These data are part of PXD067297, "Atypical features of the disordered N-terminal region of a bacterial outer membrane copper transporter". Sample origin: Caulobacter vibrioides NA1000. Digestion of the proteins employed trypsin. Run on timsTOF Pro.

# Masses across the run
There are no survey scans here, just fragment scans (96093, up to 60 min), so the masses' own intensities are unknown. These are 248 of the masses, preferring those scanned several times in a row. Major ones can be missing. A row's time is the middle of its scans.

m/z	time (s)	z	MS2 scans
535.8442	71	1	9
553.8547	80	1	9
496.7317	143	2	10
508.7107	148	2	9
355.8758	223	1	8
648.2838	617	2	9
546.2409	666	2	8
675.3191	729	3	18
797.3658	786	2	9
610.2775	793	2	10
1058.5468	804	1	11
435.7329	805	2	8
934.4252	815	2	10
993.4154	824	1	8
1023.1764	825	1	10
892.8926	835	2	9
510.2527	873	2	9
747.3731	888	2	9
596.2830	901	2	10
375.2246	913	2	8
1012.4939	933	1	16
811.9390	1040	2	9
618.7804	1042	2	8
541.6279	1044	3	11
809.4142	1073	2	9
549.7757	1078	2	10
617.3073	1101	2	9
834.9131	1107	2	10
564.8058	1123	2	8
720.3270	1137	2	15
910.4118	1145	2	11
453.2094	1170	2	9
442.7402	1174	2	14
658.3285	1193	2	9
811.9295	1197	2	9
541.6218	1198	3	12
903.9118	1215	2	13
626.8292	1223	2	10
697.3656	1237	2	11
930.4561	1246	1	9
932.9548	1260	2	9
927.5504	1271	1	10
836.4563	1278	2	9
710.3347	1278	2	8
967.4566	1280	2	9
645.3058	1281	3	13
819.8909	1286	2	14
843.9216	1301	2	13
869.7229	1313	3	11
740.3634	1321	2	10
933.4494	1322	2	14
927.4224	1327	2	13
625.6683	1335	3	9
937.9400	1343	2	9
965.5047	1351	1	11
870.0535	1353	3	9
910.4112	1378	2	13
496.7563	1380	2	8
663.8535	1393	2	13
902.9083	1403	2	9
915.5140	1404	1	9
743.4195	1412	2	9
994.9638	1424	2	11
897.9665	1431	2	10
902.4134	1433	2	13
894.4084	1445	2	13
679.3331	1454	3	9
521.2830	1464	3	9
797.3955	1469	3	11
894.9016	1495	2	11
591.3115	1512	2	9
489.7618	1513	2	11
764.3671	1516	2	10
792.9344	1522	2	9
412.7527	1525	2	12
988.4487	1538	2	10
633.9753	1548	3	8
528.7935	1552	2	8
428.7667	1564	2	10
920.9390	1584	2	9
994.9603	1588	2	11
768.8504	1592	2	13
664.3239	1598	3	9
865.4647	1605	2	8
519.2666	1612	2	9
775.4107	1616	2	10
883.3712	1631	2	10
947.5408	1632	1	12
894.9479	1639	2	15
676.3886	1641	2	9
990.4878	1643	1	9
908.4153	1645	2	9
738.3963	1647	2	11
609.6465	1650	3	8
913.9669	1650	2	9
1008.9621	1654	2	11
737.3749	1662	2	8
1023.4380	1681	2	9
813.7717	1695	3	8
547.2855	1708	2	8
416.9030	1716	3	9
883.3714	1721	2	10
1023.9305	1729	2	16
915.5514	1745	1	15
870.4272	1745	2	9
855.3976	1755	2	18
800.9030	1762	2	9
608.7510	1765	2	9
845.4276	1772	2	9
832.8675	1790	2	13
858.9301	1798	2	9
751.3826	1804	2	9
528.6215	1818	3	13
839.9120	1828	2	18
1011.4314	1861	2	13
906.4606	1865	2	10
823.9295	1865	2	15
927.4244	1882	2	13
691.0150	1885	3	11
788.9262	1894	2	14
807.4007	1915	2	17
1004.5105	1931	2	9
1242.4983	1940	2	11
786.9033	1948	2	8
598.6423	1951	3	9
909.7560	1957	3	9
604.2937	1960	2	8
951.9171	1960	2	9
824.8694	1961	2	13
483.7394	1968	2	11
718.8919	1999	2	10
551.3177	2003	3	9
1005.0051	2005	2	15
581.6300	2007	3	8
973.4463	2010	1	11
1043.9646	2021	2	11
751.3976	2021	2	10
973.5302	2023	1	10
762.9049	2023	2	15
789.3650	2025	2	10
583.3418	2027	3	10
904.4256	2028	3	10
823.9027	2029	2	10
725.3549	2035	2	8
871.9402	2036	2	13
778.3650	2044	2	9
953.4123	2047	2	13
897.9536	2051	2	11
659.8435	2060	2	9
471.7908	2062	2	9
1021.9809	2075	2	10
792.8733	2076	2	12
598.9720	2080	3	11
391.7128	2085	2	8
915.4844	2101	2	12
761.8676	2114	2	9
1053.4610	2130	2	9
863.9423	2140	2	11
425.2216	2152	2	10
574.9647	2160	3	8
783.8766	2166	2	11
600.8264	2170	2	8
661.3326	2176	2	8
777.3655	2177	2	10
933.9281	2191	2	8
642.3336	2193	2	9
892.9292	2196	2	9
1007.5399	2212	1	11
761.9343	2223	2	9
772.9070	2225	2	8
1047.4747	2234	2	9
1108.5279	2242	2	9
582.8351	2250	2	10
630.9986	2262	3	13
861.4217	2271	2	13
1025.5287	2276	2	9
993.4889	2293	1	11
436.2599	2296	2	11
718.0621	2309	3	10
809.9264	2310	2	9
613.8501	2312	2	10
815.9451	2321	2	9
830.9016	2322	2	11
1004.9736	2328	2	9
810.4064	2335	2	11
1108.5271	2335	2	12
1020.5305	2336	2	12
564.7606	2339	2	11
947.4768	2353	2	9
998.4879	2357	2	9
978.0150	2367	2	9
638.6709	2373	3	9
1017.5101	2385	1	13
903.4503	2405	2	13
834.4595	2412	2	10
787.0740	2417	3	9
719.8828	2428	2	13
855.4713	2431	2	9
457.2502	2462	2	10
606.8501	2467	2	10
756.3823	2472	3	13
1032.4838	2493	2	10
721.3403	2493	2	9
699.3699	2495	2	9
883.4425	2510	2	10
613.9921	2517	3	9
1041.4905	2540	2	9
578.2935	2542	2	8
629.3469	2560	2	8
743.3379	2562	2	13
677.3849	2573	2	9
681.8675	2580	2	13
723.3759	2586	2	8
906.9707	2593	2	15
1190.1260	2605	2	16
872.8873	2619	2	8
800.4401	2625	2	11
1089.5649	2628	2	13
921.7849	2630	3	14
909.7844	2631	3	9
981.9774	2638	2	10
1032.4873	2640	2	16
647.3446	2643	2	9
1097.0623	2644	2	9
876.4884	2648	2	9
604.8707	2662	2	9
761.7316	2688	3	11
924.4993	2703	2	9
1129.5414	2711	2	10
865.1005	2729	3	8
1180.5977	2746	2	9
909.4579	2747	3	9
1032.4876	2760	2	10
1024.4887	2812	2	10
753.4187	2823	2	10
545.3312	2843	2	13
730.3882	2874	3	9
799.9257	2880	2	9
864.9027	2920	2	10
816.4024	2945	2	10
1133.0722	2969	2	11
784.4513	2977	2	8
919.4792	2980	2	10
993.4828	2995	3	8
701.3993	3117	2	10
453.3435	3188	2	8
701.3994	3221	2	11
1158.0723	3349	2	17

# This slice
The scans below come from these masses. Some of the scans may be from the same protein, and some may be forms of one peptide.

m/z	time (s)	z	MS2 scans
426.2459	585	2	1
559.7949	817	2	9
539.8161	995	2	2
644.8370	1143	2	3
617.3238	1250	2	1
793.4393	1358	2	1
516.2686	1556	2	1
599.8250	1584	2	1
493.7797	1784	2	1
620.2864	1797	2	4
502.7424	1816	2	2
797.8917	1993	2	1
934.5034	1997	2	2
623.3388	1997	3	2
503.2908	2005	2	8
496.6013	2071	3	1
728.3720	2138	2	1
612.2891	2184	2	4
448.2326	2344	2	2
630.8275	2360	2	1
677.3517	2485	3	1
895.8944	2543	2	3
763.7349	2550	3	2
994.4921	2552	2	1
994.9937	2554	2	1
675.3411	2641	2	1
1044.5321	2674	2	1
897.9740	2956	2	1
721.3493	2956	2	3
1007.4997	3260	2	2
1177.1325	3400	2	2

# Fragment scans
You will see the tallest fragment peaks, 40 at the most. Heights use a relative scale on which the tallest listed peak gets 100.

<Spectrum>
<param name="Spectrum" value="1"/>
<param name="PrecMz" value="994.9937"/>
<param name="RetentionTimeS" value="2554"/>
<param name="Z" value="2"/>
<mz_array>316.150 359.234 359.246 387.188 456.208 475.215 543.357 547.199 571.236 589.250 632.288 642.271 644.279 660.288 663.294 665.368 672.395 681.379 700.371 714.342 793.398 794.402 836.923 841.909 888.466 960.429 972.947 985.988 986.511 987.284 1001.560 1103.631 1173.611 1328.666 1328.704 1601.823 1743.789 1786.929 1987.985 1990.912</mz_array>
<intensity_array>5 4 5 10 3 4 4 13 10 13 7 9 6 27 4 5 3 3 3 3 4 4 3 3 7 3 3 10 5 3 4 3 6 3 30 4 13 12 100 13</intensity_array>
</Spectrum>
Peptide candidates:
1. SDIASDAPETLTDEAILAR as its M+1 isotope: low
2. SDLASDAPETLTDEAILAR as its M+1 isotope: low
Source protein: PaaI-family thioesterase (CCNA_02188, A0A0H3C978)
Assigned peaks (first sequence): 316.150 -> b3, 359.234 -> y3, 387.188 -> b4, 456.208 -> b5-H2O, 543.357 -> y5, 571.236 -> b6-H2O, 589.250 -> b6, 632.288 -> a7, 642.271 -> b7-H2O, 660.288 -> b7, 672.395 -> y6, 700.371 -> y13++, 836.923 -> y16++, 888.466 -> y8, 985.988 -> prec-NH3++, 1001.560 -> y9, 1328.704 -> y12, 1601.823 -> y15, 1987.985 -> prec

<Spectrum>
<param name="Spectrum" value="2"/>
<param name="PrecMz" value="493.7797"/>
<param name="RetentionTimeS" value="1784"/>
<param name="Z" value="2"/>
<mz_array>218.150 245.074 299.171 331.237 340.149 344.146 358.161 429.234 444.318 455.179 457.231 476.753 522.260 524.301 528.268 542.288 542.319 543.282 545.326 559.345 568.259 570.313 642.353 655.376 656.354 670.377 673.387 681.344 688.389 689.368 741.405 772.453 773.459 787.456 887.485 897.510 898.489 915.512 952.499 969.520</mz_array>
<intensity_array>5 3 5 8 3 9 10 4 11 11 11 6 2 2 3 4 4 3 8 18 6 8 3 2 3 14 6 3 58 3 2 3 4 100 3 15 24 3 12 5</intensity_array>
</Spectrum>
Peptide candidates:
1. AQVEDLLAK: high
Source protein: Cysteine--tRNA ligase (cysS, B8GZS3)
Assigned peaks: 218.150 -> y2, 299.171 -> b3, 331.237 -> y3, 340.149 -> int(EDL-H2O), 344.146 -> int(VED), 358.161 -> int(EDL), 444.318 -> y4, 457.231 -> int(VEDL), 542.319 -> y5-NH3, 559.345 -> y5, 670.377 -> y6-H2O, 688.389 -> y6, 787.456 -> y7, 897.510 -> y8-H2O, 898.489 -> y8-NH3, 915.512 -> y8
Probable second peptide in the scan: TDVQDIIGK, 2+, precursor 494.77. Ions: 545.326 -> y5, 673.387 -> y6, 772.453 -> y7, 887.485 -> y8

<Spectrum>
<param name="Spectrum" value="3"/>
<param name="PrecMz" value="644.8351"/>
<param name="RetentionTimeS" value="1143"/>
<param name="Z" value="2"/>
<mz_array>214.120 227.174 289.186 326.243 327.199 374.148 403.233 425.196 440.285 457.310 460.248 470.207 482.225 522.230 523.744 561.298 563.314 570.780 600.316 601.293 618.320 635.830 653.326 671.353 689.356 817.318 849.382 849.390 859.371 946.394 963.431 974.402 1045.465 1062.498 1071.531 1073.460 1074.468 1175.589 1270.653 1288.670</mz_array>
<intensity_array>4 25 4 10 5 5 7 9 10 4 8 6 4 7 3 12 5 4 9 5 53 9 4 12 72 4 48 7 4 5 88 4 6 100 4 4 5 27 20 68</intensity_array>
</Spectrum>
Peptide candidates:
1. ILVNC(cam)AGTGNAAK: high
Source protein: 3-hydroxyacyl CoA dehydrogenase (CCNA_00123, A0A0H3C4J0)
Assigned peaks: 214.120 -> int(VN), 227.174 -> b2, 289.186 -> y3, 326.243 -> b3, 327.199 -> int(LVN), 374.148 -> int(VNC(cam)), 403.233 -> y4, 425.196 -> y9++, 440.285 -> b4, 460.248 -> y5, 482.225 -> y10++, 561.298 -> y6, 600.316 -> b5, 601.293 -> y7-NH3, 618.320 -> y7, 635.830 -> prec-H2O++, 671.353 -> b6, 689.356 -> y8, 849.390 -> y9, 946.394 -> y10-NH3, 963.431 -> y10, 1045.465 -> y11-NH3, 1062.498 -> y11, 1071.531 -> b11, 1175.589 -> y12, 1288.670 -> prec

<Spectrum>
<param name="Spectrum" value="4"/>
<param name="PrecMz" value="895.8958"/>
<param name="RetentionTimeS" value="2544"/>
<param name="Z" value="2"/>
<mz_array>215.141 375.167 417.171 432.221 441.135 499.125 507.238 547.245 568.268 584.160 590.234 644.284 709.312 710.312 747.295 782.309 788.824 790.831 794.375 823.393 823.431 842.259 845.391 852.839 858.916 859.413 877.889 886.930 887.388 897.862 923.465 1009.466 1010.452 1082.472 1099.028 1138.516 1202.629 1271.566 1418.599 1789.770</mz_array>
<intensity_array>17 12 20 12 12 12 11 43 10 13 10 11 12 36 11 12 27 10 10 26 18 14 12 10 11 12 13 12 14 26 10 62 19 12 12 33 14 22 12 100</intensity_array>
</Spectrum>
Peptide candidates:
1. TIC(cam)FMEGELYDAEGR: fairly high
Source protein: PaaI-family thioesterase (CCNA_02188, A0A0H3C978)
Assigned peaks: 215.141 -> b2, 375.167 -> b3, 432.221 -> y4, 547.245 -> y5, 710.312 -> y6, 782.309 -> b6, 788.824 -> y13++, 823.393 -> y7, 887.388 -> prec-NH3++, 1009.466 -> y9, 1138.516 -> y10

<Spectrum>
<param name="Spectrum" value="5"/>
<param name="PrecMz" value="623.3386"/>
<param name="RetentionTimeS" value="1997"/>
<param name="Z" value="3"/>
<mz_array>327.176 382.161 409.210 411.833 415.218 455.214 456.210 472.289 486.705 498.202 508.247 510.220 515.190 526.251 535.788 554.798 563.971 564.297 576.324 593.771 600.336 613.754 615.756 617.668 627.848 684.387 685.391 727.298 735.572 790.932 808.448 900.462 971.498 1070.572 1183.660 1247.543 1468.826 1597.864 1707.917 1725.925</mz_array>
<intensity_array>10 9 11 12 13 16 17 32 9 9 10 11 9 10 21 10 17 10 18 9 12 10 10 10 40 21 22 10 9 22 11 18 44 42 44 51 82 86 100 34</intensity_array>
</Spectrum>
Peptide candidates:
1. AAQETLAIVAYHQPVTR: high
Source protein: Chromosome segregation and condensation protein B scpB (scpB, A0A0H3C850)
Assigned peaks: 415.218 -> int(ETLA), 472.289 -> y4, 535.788 -> y9++, 600.336 -> y5, 617.668 -> prec-NH3+++, 627.848 -> y11++, 684.387 -> y12++, 790.932 -> y14-NH3++, 900.462 -> y7, 971.498 -> y8, 1070.572 -> y9, 1183.660 -> y10, 1468.826 -> y13, 1597.864 -> y14, 1707.917 -> y15-H2O, 1725.925 -> y15

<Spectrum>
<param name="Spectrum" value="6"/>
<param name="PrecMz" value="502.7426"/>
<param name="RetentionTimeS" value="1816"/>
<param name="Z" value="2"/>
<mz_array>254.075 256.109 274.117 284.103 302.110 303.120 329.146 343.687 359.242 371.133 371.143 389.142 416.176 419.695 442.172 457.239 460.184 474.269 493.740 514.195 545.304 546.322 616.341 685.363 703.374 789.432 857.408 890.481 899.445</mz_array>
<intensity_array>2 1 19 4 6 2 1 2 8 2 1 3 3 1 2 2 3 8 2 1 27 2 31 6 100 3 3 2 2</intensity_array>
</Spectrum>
Peptide candidates:
1. DWSAADAIR: high
Source protein: Cysteine--tRNA ligase (cysS, B8GZS3)
Assigned peaks: 274.117 -> a2, 284.103 -> b2-H2O, 302.110 -> b2, 329.146 -> int(AADA), 359.242 -> y3, 371.133 -> b3-H2O, 389.142 -> b3, 442.172 -> b4-H2O, 457.239 -> y4-NH3, 460.184 -> b4, 474.269 -> y4, 493.740 -> prec-H2O++, 545.304 -> y5, 616.341 -> y6, 685.363 -> y7-H2O, 703.374 -> y7

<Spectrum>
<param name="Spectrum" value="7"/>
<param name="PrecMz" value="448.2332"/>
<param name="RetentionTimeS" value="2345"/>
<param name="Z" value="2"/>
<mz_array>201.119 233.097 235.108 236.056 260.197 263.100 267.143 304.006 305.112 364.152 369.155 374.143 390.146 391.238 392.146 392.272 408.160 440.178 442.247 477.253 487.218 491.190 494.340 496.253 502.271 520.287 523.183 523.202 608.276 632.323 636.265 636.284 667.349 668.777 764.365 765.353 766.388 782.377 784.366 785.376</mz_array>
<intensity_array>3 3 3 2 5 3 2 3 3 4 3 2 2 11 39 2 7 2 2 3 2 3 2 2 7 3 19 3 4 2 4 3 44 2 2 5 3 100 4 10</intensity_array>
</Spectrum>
Peptide candidates:
1. IDFEMLK: high
Source protein: ATP-dependent transporter SufC (sufC, A0A0H3C8K7)
Assigned peaks: 260.197 -> y2, 390.146 -> int(FEM-H2O), 391.238 -> y3, 392.146 -> int(DFE), 408.160 -> int(FEM), 487.218 -> b4-H2O, 502.271 -> y4-H2O, 523.183 -> int(DFEM), 608.276 -> a5, 636.265 -> b5, 667.349 -> y5, 764.365 -> y6-H2O, 765.353 -> y6-NH3, 782.377 -> y6

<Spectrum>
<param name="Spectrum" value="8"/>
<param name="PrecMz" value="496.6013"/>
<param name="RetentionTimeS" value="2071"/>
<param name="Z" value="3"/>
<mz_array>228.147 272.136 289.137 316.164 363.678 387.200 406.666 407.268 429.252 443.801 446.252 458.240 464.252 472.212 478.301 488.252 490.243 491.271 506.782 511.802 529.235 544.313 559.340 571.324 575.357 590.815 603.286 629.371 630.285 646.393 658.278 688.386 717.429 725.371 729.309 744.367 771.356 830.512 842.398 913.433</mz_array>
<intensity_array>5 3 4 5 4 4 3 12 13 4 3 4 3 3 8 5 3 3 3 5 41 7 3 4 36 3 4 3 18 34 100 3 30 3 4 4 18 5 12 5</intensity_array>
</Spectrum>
Peptide candidates:
1. ARGEDEIAAPAFLK: high
Source protein: ATP-dependent transporter SufC (sufC, A0A0H3C8K7)
Assigned peaks: 228.147 -> b2, 316.164 -> int(PAF), 387.200 -> int(APAF), 407.268 -> y3, 429.252 -> int(PAFL), 478.301 -> y4, 529.235 -> b5, 575.357 -> y5, 629.371 -> y6-NH3, 630.285 -> a6, 646.393 -> y6, 658.278 -> b6, 717.429 -> y7, 771.356 -> b7, 830.512 -> y8, 842.398 -> b8, 913.433 -> b9

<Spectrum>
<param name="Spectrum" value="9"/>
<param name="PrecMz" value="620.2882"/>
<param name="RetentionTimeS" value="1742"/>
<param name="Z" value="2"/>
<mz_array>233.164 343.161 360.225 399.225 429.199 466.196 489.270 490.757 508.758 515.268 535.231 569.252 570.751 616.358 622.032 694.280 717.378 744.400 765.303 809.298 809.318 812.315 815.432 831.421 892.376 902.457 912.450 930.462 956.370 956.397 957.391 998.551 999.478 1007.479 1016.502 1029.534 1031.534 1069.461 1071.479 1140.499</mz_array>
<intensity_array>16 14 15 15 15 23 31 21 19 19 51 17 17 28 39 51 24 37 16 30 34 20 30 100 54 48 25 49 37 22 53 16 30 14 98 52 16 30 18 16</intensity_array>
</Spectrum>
Peptide candidates:
1. VALFDM(ox)NEER: high
Source protein: 3-hydroxyacyl CoA dehydrogenase (CCNA_00123, A0A0H3C4J0)
Assigned peaks: 535.231 -> y8++, 570.751 -> y9++, 694.280 -> y5, 809.318 -> y6, 892.376 -> y7-CH4SO, 956.370 -> y7, 1069.461 -> y8, 1140.499 -> y9

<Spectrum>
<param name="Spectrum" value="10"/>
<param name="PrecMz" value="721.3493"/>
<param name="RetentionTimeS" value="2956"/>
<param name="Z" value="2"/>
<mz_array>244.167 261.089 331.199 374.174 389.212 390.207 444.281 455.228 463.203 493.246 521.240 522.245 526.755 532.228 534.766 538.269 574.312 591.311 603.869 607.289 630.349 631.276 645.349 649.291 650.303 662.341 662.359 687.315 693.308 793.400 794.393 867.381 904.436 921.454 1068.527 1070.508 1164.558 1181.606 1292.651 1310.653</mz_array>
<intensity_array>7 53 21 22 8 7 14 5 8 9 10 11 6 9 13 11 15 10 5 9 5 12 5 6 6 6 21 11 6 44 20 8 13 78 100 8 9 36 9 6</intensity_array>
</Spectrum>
Peptide candidates:
1. MEIFQMSMLSPK: high
Source protein: ATP-dependent transporter SufC (sufC, A0A0H3C8K7)
Assigned peaks: 244.167 -> y2, 261.089 -> b2, 331.199 -> y3, 374.174 -> b3, 444.281 -> y4, 463.203 -> int(MSML), 493.246 -> a4, 521.240 -> b4, 534.766 -> y9++, 591.311 -> y10++, 649.291 -> b5, 662.359 -> y6, 793.400 -> y7, 867.381 -> b7, 904.436 -> y8-NH3, 921.454 -> y8, 1068.527 -> y9, 1164.558 -> y10-NH3, 1181.606 -> y10, 1292.651 -> y11-H2O, 1310.653 -> y11

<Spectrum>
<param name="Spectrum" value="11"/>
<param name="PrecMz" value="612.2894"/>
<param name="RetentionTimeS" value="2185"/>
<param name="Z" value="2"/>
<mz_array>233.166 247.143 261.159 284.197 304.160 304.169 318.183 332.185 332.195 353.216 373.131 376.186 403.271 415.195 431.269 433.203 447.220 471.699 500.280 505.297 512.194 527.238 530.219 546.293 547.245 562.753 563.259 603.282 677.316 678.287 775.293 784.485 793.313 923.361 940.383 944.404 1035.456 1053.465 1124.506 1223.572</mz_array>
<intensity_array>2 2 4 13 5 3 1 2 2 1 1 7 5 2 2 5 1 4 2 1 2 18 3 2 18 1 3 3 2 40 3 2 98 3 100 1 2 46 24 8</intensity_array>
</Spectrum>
Against scan 9, the neutral mass is about 16.00 Da lighter. Shifted by that mass, divided by the ion's charge: that scan's y5 to 678.287, y6 to 793.313, y7 to 940.383, y8 to 1053.465, y8++ to 527.238.
Peptide candidates:
1. VALFDMNEER: high
Source protein: 3-hydroxyacyl CoA dehydrogenase (CCNA_00123, A0A0H3C4J0)
Assigned peaks: 233.166 -> int(LF-CO), 261.159 -> int(LF), 284.197 -> b3, 304.160 -> y2, 332.195 -> int(ALF), 376.186 -> int(LFD), 403.271 -> a4, 415.195 -> y3-H2O, 431.269 -> b4, 433.203 -> y3, 447.220 -> int(ALFD), 527.238 -> y8++, 530.219 -> y4-NH3, 546.293 -> b5, 547.245 -> y4, 562.753 -> y9++, 603.282 -> prec-H2O++, 678.287 -> y5, 775.293 -> y6-H2O, 793.313 -> y6, 923.361 -> y7-NH3, 940.383 -> y7, 1035.456 -> y8-H2O, 1053.465 -> y8, 1124.506 -> y9, 1223.572 -> prec

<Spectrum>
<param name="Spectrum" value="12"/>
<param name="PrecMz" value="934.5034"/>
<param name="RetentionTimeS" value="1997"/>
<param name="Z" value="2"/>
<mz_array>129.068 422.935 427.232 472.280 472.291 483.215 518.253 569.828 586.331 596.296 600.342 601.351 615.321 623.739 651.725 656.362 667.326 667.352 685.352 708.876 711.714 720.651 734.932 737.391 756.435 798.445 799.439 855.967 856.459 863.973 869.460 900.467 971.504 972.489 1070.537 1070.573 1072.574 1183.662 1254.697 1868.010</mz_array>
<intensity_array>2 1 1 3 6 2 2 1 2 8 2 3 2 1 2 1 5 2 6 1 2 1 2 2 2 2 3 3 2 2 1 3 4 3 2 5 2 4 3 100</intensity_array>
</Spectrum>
The same neutral mass as scan 5, in a different charge state and at about the same time. The peaks in common include scan 5's y4, y5, y7, y8, y9 and y10.
Peptide candidates:
1. AAQETLAIVAYHQPVTR: high
Source protein: Chromosome segregation and condensation protein B scpB (scpB, A0A0H3C850)
Assigned peaks: 472.291 -> y4, 483.215 -> b5-H2O, 596.296 -> b6-H2O, 600.342 -> y5, 667.352 -> b7-H2O, 685.352 -> b7, 798.445 -> b8, 799.439 -> y14++, 900.467 -> y7, 971.504 -> y8, 1070.573 -> y9, 1183.662 -> y10, 1254.697 -> y11, 1868.010 -> prec

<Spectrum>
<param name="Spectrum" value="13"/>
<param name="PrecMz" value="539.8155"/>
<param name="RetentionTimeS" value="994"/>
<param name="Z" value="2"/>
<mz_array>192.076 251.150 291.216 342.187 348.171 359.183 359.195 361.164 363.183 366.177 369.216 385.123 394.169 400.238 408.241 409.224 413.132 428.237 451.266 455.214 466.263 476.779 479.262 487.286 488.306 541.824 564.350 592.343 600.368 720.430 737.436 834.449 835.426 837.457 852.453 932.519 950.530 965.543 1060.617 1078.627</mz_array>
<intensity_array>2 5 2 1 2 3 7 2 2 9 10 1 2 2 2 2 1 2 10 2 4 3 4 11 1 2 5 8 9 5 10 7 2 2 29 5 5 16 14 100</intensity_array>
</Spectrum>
Peptide candidates:
1. LLDHIKPDK: high
Source protein: ATP-dependent transporter SufC (sufC, A0A0H3C8K7)
Assigned peaks: 251.150 -> int(HI), 359.195 -> y3, 366.177 -> int(LDH), 369.216 -> y6++, 400.238 -> b7-H2O++, 451.266 -> a4, 479.262 -> b4, 487.286 -> y4, 564.350 -> a5, 592.343 -> b5, 600.368 -> y5, 720.430 -> b6, 737.436 -> y6, 834.449 -> y7-H2O, 835.426 -> y7-NH3, 852.453 -> y7, 932.519 -> b8, 965.543 -> y8, 1078.627 -> prec

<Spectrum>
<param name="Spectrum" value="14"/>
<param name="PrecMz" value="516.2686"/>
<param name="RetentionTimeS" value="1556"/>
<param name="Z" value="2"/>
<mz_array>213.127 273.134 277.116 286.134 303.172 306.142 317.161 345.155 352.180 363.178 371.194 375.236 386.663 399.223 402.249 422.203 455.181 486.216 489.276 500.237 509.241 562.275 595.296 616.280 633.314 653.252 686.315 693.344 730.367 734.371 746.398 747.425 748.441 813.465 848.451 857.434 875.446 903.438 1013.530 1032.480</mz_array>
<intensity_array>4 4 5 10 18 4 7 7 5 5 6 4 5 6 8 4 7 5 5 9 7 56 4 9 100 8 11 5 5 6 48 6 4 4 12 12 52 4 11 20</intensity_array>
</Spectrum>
Peptide candidates:
1. GVELAC(cam)VAGR: high
Source protein: Chromosome segregation and condensation protein B scpB (scpB, A0A0H3C850)
Assigned peaks: 303.172 -> y3, 317.161 -> y6++, 399.223 -> b4, 402.249 -> y4, 562.275 -> y5, 616.280 -> y6-NH3, 633.314 -> y6, 746.398 -> y7, 857.434 -> b9, 875.446 -> y8

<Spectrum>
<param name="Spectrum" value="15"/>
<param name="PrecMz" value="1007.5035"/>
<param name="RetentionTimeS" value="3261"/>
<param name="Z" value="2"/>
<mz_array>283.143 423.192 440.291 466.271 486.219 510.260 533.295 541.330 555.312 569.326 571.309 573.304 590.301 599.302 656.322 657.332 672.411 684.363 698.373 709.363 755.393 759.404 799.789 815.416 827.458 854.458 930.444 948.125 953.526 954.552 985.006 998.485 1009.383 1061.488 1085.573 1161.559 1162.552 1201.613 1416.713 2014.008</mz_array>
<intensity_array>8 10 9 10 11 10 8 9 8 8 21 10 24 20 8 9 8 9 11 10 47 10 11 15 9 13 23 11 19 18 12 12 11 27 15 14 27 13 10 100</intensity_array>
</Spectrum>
Peptide candidates:
1. GELDALGVVVMDGPAGATWR: fairly high
Source protein: Cysteine--tRNA ligase (cysS, B8GZS3)
Assigned peaks: 486.219 -> b5, 571.309 -> a6, 590.301 -> y5, 599.302 -> b6, 656.322 -> b7, 755.393 -> b8, 815.416 -> y8, 854.458 -> b9, 930.444 -> y9, 953.526 -> b10, 998.485 -> prec-H2O++, 1061.488 -> y10, 2014.008 -> prec

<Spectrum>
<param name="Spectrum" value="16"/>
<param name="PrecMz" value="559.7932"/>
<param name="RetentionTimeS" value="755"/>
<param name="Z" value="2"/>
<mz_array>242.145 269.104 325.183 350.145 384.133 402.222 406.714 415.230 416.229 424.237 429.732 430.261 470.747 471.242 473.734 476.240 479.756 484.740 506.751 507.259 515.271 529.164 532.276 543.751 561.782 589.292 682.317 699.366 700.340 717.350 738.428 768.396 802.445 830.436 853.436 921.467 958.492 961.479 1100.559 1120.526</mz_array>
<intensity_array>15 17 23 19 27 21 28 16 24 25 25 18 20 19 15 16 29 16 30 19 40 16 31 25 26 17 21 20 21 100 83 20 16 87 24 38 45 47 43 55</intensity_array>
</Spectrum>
Peptide candidates:
1. SGKTSAGQLQAA: high
Source protein: Cold shock protein CspA (cspA, A0A0H3CB60)
Assigned peaks: 406.714 -> b9-H2O++, 470.747 -> b10-H2O++, 471.242 -> b10-NH3++, 479.756 -> b10++, 506.751 -> b11-NH3++, 515.271 -> b11++, 532.276 -> b6, 589.292 -> b7, 717.350 -> b8, 802.445 -> a9, 830.436 -> b9, 958.492 -> b10

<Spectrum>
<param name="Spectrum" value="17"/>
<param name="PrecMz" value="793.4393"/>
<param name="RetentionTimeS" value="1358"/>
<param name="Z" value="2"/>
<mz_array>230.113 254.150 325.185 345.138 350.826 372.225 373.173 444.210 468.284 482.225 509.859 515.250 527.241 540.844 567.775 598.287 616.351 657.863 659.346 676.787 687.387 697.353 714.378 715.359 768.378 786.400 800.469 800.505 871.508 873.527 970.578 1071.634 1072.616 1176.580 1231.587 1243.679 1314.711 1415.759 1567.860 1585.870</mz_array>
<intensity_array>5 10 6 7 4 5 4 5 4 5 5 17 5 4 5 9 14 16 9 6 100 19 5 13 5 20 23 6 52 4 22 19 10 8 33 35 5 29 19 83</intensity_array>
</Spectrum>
Peptide candidates:
1. AVTAGDTVAIAANK(cam)AR: medium
Source protein: Cysteine--tRNA ligase (cysS, B8GZS3), if the peptide is right
Assigned peaks: 230.113 -> int(TAG), 254.150 -> b3-H2O, 325.185 -> b4-H2O, 345.138 -> int(TAGD), 373.173 -> int(GDTV), 515.250 -> b6, 598.287 -> b7-H2O, 616.351 -> y5, 657.863 -> y13++, 687.387 -> y6, 697.353 -> b8-H2O, 715.359 -> b8, 768.378 -> b9-H2O, 786.400 -> b9, 800.469 -> y7, 871.508 -> y8, 970.578 -> y9, 1071.634 -> y10, 1243.679 -> y12, 1314.711 -> y13, 1415.759 -> y14, 1585.870 -> prec

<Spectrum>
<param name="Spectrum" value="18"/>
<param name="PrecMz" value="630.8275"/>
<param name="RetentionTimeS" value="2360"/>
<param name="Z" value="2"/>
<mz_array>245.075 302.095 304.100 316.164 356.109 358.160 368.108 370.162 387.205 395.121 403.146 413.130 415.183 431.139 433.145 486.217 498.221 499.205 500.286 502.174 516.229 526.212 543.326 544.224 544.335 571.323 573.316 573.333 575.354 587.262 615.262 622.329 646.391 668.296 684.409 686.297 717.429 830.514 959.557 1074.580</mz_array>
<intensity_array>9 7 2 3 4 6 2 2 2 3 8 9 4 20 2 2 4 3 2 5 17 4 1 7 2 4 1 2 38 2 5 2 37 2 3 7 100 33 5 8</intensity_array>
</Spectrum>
Against scan 8, the neutral mass is about 227.14 Da lighter. Shared peaks include scan 8's y5, y6, y7 and y8. Shifted by that mass: that scan's b5 to 302.095 (b3 here), b6 to 431.139 (b4 here), b7 to 544.224 (b5 here), b8 to 615.262 (b6 here), b9 to 686.297 (b7 here).
Peptide candidates:
1. GEDEIAAPAFLK: high
Source protein: ATP-dependent transporter SufC (sufC, A0A0H3C8K7)
Assigned peaks: 245.075 -> int(ED), 302.095 -> b3, 316.164 -> int(PAF), 358.160 -> int(DEI), 387.205 -> int(APAF), 403.146 -> a4, 413.130 -> b4-H2O, 431.139 -> b4, 516.229 -> a5, 526.212 -> b5-H2O, 544.224 -> b5, 575.354 -> y5, 587.262 -> a6, 615.262 -> b6, 646.391 -> y6, 686.297 -> b7, 717.429 -> y7, 830.514 -> y8, 959.557 -> y9, 1074.580 -> y10

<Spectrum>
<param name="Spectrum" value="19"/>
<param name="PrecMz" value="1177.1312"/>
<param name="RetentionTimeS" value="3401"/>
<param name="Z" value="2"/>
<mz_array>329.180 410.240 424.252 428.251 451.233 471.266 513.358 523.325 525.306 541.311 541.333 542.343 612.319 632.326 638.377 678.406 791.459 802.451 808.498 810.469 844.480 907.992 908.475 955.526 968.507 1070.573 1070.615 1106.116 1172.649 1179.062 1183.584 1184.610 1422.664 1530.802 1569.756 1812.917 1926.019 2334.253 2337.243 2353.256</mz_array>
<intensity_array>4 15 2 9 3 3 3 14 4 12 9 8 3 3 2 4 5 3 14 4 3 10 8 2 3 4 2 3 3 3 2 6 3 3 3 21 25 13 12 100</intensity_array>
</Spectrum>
Peptide candidates:
1. VNTILPGIFNTPLMNNAPEAVK: low
Source protein: 3-hydroxyacyl CoA dehydrogenase (CCNA_00123, A0A0H3C4J0), if the peptide is right
Assigned peaks: 329.180 -> int(NTI), 410.240 -> b4-H2O, 428.251 -> b4, 523.325 -> b5-H2O, 525.306 -> y5-H2O, 541.333 -> b5, 638.377 -> b6, 791.459 -> b8-NH3, 808.498 -> b8, 1070.573 -> y20++, 1812.917 -> y17, 1926.019 -> y18, 2353.256 -> prec

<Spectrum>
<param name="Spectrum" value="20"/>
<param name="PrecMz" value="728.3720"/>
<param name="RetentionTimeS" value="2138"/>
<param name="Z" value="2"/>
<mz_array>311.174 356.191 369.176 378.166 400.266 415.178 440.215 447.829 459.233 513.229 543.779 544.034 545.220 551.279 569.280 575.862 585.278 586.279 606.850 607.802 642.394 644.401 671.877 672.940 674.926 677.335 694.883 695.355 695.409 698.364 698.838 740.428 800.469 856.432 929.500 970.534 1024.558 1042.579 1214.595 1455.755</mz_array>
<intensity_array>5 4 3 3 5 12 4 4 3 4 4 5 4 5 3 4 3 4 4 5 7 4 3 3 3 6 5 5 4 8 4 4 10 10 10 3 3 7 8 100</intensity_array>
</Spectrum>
Peptide candidates:
1. AAVNMLSALSHEGR: fairly high
Source protein: ArsR-family transcriptional regulator (CCNA_01573, A0A0H3C9S5)
Assigned peaks: 356.191 -> b4, 585.278 -> y5, 607.802 -> y11++, 698.364 -> y6, 856.432 -> y8, 1214.595 -> y11

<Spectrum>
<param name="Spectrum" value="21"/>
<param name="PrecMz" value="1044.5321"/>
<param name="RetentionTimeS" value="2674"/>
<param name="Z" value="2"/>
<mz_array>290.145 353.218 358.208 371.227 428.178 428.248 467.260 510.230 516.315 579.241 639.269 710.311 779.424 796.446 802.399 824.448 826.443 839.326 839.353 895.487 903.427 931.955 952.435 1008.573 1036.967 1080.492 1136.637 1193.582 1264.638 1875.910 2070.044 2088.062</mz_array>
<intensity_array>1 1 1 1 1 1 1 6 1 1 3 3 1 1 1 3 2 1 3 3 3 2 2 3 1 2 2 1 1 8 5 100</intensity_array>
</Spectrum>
Peptide candidates:
1. IVASGGPELALQLEAEGYDR: high
Source protein: ATP-dependent transporter SufC (sufC, A0A0H3C8K7)
Assigned peaks: 290.145 -> y2, 353.218 -> b4-H2O, 371.227 -> b4, 428.248 -> b5, 467.260 -> b6-H2O, 510.230 -> y4, 639.269 -> y5, 710.311 -> y6, 802.399 -> y14++, 824.448 -> b9, 839.353 -> y7, 895.487 -> b10, 952.435 -> y8, 1008.573 -> b11, 1080.492 -> y9, 1136.637 -> b12, 1193.582 -> y10, 1875.910 -> y18, 2088.062 -> prec

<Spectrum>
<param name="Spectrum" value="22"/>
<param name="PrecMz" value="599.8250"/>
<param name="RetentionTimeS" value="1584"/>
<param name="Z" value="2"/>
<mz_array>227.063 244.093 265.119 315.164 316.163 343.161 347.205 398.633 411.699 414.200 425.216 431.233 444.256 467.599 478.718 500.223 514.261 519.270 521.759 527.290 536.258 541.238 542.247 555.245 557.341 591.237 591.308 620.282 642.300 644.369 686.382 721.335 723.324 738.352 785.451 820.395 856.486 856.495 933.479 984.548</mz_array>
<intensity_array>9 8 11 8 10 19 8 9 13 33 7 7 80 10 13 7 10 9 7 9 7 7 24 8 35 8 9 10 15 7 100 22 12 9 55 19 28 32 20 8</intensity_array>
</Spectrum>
Peptide candidates:
1. VDQAVEIPTAR: high
Source protein: DegQ-family trypsin-like serine prototease (CCNA_00738, A0A0H3C5F5)
Assigned peaks: 244.093 -> int(DQ), 315.164 -> a3, 343.161 -> b3, 347.205 -> y3, 414.200 -> b4, 444.256 -> y4, 557.341 -> y5, 591.308 -> prec-NH3++, 686.382 -> y6, 785.451 -> y7, 856.486 -> y8, 984.548 -> y9

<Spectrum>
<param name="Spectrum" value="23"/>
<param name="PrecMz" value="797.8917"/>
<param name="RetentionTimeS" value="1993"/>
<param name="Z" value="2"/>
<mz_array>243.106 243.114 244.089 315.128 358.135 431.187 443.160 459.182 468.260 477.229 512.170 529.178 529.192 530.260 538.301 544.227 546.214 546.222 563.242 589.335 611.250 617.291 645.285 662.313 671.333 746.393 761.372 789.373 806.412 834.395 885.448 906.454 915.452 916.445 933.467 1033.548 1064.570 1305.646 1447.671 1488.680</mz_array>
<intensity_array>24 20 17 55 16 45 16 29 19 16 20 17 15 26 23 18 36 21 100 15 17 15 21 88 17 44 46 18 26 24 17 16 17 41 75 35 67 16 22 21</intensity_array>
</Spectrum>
Peptide candidates: unidentified

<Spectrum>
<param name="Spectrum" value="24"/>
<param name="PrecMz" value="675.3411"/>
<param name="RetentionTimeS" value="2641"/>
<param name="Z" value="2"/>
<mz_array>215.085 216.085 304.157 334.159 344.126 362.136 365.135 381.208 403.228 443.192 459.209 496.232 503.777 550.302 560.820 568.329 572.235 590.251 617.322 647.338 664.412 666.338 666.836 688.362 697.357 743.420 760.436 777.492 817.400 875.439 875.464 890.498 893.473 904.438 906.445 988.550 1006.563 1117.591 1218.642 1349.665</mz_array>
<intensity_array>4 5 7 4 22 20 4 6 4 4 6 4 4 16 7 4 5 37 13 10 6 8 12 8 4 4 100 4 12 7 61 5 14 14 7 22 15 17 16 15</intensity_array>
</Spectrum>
Peptide candidates:
1. MTELDPLFVER: high
Source protein: Chromosome segregation and condensation protein B scpB (scpB, A0A0H3C850)
Assigned peaks: 215.085 -> b2-H2O, 304.157 -> y2, 344.126 -> b3-H2O, 362.136 -> b3, 403.228 -> y3, 459.209 -> int(TELD), 550.302 -> y4, 572.235 -> b5-H2O, 590.251 -> b5, 666.338 -> prec-H2O++, 666.836 -> prec-NH3++, 743.420 -> y6-NH3, 760.436 -> y6, 875.464 -> y7, 988.550 -> y8, 1117.591 -> y9, 1218.642 -> y10
Probable second peptide in the scan: NDLPKPEVLISEAEIAER, 3+, precursor 675.03. Ions: 617.322 -> y5, 688.362 -> y6, 893.473 -> b8, 904.438 -> y8, 1006.563 -> b9

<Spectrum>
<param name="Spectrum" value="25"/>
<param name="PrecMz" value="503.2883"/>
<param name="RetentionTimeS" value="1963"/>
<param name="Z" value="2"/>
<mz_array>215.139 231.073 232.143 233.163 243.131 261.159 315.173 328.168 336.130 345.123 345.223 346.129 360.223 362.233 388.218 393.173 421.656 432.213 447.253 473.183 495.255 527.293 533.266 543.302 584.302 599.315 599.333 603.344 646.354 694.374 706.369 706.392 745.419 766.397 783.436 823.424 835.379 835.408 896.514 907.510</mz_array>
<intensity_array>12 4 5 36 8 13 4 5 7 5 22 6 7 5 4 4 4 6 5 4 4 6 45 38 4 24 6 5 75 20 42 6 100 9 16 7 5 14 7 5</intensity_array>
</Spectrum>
Peptide candidates:
1. FIVITAEGR: high
Source protein: DegQ-family trypsin-like serine prototease (CCNA_00738, A0A0H3C5F5)
Assigned peaks: 215.139 -> int(IT), 232.143 -> y2, 233.163 -> a2, 261.159 -> b2, 360.223 -> b3, 432.213 -> y4, 533.266 -> y5, 646.354 -> y6, 745.419 -> y7

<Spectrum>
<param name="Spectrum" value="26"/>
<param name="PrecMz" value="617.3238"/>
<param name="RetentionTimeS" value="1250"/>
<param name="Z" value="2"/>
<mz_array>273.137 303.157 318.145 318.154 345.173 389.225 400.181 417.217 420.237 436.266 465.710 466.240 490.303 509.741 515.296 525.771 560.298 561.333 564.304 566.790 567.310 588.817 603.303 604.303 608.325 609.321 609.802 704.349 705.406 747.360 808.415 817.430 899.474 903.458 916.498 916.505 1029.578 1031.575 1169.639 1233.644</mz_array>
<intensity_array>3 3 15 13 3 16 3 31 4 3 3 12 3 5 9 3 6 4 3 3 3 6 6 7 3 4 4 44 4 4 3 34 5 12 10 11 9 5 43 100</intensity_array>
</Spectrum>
Peptide candidates:
1. GM(ox)LVITHYQR: high
Source protein: ATP-dependent transporter SufC (sufC, A0A0H3C8K7)
Assigned peaks: 318.145 -> b3, 417.217 -> b4, 466.240 -> y3, 515.296 -> y8++, 588.817 -> y9++, 603.303 -> y4, 608.325 -> prec-H2O++, 704.349 -> y5, 817.430 -> y6, 899.474 -> y7-NH3, 916.498 -> y7, 1029.578 -> y8, 1233.644 -> prec

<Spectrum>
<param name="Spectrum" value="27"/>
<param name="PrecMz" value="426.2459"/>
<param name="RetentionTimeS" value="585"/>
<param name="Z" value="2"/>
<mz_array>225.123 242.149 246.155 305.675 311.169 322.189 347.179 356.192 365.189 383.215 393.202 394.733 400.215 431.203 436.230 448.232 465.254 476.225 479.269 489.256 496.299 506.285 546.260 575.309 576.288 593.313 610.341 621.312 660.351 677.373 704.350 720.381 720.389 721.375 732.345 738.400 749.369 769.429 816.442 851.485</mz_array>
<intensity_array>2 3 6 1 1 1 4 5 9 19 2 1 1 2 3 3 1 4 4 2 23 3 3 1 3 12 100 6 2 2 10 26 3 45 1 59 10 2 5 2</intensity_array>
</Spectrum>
Peptide candidates:
1. IQNLHAR: high
Source protein: ATP-dependent transporter SufC (sufC, A0A0H3C8K7)
Assigned peaks: 225.123 -> b2-NH3, 242.149 -> b2, 246.155 -> y2, 305.675 -> y5++, 322.189 -> int(LHA), 356.192 -> b3, 383.215 -> y3, 436.230 -> int(NLHA), 479.269 -> y4-NH3, 496.299 -> y4, 593.313 -> y5-NH3, 610.341 -> y5, 660.351 -> b6-NH3, 677.373 -> b6, 721.375 -> y6-NH3, 738.400 -> y6, 851.485 -> prec

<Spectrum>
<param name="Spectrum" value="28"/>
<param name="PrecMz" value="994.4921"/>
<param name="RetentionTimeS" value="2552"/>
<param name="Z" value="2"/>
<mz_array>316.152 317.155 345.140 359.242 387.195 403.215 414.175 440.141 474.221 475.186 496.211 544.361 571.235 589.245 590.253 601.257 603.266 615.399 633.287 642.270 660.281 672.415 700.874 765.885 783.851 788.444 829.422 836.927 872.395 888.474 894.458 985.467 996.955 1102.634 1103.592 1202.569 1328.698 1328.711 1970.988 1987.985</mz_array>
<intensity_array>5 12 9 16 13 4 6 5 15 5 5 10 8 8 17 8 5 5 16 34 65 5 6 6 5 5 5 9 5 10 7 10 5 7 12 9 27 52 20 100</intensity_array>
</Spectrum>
Peptide candidates:
1. SDIASDAPETLTDEAILAR: low
2. SDLASDAPETLTDEAILAR: low
Source protein: PaaI-family thioesterase (CCNA_02188, A0A0H3C978)
Assigned peaks (first sequence): 316.152 -> b3, 345.140 -> int(ASDA), 359.242 -> y3, 387.195 -> b4, 474.221 -> b5, 571.235 -> b6-H2O, 589.245 -> b6, 642.270 -> b7-H2O, 660.281 -> b7, 672.415 -> y6, 836.927 -> y16++, 888.474 -> y8, 1328.711 -> y12, 1987.985 -> prec

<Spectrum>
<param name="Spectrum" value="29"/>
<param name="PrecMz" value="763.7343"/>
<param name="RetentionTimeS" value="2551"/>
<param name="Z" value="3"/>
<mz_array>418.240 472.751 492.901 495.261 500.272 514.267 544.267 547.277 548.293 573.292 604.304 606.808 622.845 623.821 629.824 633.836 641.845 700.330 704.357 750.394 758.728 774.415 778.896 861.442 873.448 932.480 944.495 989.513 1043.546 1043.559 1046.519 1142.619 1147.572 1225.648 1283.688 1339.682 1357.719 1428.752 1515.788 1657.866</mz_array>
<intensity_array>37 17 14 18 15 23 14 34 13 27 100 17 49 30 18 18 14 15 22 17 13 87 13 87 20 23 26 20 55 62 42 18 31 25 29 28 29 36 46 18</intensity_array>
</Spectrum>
Peptide candidates:
1. MKLDNTVAAVVTGGASGLGEATAR: high
Source protein: 3-hydroxyacyl CoA dehydrogenase (CCNA_00123, A0A0H3C4J0)
Assigned peaks: 418.240 -> y4, 472.751 -> b9++, 495.261 -> y11++, 547.277 -> y5, 604.304 -> y6, 623.821 -> y14++, 641.845 -> b13-H2O++, 774.415 -> y8, 861.442 -> y9, 873.448 -> b8, 932.480 -> y10, 944.495 -> b9, 989.513 -> y11, 1043.559 -> b10, 1046.519 -> y12, 1142.619 -> b11, 1147.572 -> y13, 1225.648 -> b12-H2O, 1283.688 -> b13-NH3, 1339.682 -> b14-H2O, 1357.719 -> b14, 1428.752 -> b15, 1515.788 -> b16

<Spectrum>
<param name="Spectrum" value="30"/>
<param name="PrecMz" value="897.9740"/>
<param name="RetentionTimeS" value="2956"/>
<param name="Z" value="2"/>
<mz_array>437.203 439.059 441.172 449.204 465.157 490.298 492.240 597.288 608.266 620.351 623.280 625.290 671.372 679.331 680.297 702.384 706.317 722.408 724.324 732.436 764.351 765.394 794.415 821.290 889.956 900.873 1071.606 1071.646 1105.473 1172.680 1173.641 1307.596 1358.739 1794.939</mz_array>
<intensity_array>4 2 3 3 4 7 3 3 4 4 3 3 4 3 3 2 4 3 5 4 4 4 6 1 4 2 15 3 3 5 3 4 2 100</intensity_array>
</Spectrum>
Peptide candidates:
1. (pyro)-QPLDWTPELLEQSKK: fairly high
Source protein: Cysteine--tRNA ligase (cysS, B8GZS3)
Assigned peaks: 437.203 -> b4, 490.298 -> y4, 623.280 -> b5, 706.317 -> b6-H2O, 724.324 -> b6, 732.436 -> y6, 1071.606 -> y9, 1358.739 -> y11

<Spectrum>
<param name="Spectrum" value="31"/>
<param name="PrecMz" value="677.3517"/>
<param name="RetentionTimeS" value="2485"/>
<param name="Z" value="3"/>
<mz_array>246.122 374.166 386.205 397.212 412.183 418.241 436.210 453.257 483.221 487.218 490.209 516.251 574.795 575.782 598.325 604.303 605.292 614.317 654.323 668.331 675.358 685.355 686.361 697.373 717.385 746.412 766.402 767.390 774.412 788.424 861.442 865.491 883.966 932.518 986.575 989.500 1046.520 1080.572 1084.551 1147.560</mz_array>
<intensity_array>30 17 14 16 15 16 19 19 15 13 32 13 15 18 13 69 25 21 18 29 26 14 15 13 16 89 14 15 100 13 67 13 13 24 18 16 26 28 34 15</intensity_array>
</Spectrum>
Compared with scan 29, this peptide measures about 259.15 Da lighter. Recurring here: scan 29's y4, y6, y8, y9, y11, y12 and y13. Moved by the same mass: scan 29's b9 to 685.355 (b7 here).
Peptide candidates:
1. LDNTVAAVVTGGASGLGEATAR: fairly high
Source protein: 3-hydroxyacyl CoA dehydrogenase (CCNA_00123, A0A0H3C4J0)
Assigned peaks: 386.205 -> int(NTVA), 418.241 -> y4, 604.303 -> y6, 614.317 -> b6, 668.331 -> b7-NH3, 685.355 -> b7, 717.385 -> y7, 766.402 -> b8-H2O, 767.390 -> b8-NH3, 774.412 -> y8, 861.442 -> y9, 865.491 -> b9-H2O, 989.500 -> y11, 1046.520 -> y12, 1080.572 -> b12-H2O, 1147.560 -> y13

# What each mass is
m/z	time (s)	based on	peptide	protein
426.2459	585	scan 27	IQNLHAR	sufC
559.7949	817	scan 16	SGKTSAGQLQAA	cspA
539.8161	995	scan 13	LLDHIKPDK	sufC
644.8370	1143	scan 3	ILVNC(cam)AGTGNAAK	3-hydroxyacyl CoA dehydrogenase (A0A0H3C4J0)
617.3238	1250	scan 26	GM(ox)LVITHYQR	sufC
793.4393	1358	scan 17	AVTAGDTVAIAANK(cam)AR (uncertain)	cysS, if the peptide is right
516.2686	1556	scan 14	GVELAC(cam)VAGR	scpB
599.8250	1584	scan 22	VDQAVEIPTAR	DegQ-family trypsin-like serine prototease (A0A0H3C5F5)
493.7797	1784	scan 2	AQVEDLLAK	cysS
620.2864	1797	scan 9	VALFDM(ox)NEER	3-hydroxyacyl CoA dehydrogenase (A0A0H3C4J0)
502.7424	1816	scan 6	DWSAADAIR	cysS
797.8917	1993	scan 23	unlabelled	-
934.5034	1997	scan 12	AAQETLAIVAYHQPVTR	scpB
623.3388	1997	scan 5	AAQETLAIVAYHQPVTR	scpB
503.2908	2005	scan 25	FIVITAEGR	DegQ-family trypsin-like serine prototease (A0A0H3C5F5)
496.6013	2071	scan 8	ARGEDEIAAPAFLK	sufC
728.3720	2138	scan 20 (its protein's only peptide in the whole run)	AAVNMLSALSHEGR	ArsR-family transcriptional regulator (A0A0H3C9S5) (rests on one peptide)
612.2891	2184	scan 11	VALFDMNEER	3-hydroxyacyl CoA dehydrogenase (A0A0H3C4J0)
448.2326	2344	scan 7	IDFEMLK	sufC
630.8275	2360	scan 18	GEDEIAAPAFLK	sufC
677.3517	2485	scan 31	LDNTVAAVVTGGASGLGEATAR	3-hydroxyacyl CoA dehydrogenase (A0A0H3C4J0)
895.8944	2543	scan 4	TIC(cam)FMEGELYDAEGR	PaaI-family thioesterase (A0A0H3C978)
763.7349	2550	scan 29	MKLDNTVAAVVTGGASGLGEATAR	3-hydroxyacyl CoA dehydrogenase (A0A0H3C4J0)
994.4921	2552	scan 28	SDIASDAPETLTDEAILAR (I or L uncertain)	PaaI-family thioesterase (A0A0H3C978)
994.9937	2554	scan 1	SDIASDAPETLTDEAILAR as its M+1 isotope (I or L uncertain)	PaaI-family thioesterase (A0A0H3C978)
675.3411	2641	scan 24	MTELDPLFVER	scpB
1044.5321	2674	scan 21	IVASGGPELALQLEAEGYDR	sufC
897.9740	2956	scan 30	(pyro)-QPLDWTPELLEQSKK	cysS
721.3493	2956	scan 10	MEIFQMSMLSPK	sufC
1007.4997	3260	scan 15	GELDALGVVVMDGPAGATWR	cysS
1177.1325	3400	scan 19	VNTILPGIFNTPLMNNAPEAVK (uncertain)	3-hydroxyacyl CoA dehydrogenase (A0A0H3C4J0), if the peptide is right

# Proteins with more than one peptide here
- Scans 1, 4 and 28: 2 peptides of PaaI-family thioesterase (CCNA_02188, A0A0H3C978). These scans cover residues 2-20 and 123-137 of its 157 residues.
- Scans 2, 6, 15 and 30: 4 peptides of Cysteine--tRNA ligase (cysS, B8GZS3). These scans cover residues 303-317, 415-423 and 432-460 of its 463 residues. Scan 17 may belong here too.
- Scans 3, 9, 11, 29 and 31: 4 peptides of 3-hydroxyacyl CoA dehydrogenase (CCNA_00123, A0A0H3C4J0). These scans cover residues 1-24, 33-42 and 81-93 of its 260 residues. Scan 19 may belong here too.
- Scans 5, 12, 14 and 24: 3 peptides of Chromosome segregation and condensation protein B scpB (scpB, A0A0H3C850). These scans cover residues 1-11, 54-63 and 89-105 of its 221 residues.
- Scans 7, 8, 10, 13, 18, 21, 26 and 27: 8 peptides of ATP-dependent transporter SufC (sufC, A0A0H3C8K7). These scans cover residues 4-10, 109-122, 133-139, 154-165, 197-215 and 224-243 of its 249 residues.
- Scans 22 and 25: 2 peptides of DegQ-family trypsin-like serine prototease (CCNA_00738, A0A0H3C5F5). These scans cover residues 114-122 and 142-152 of its 363 residues.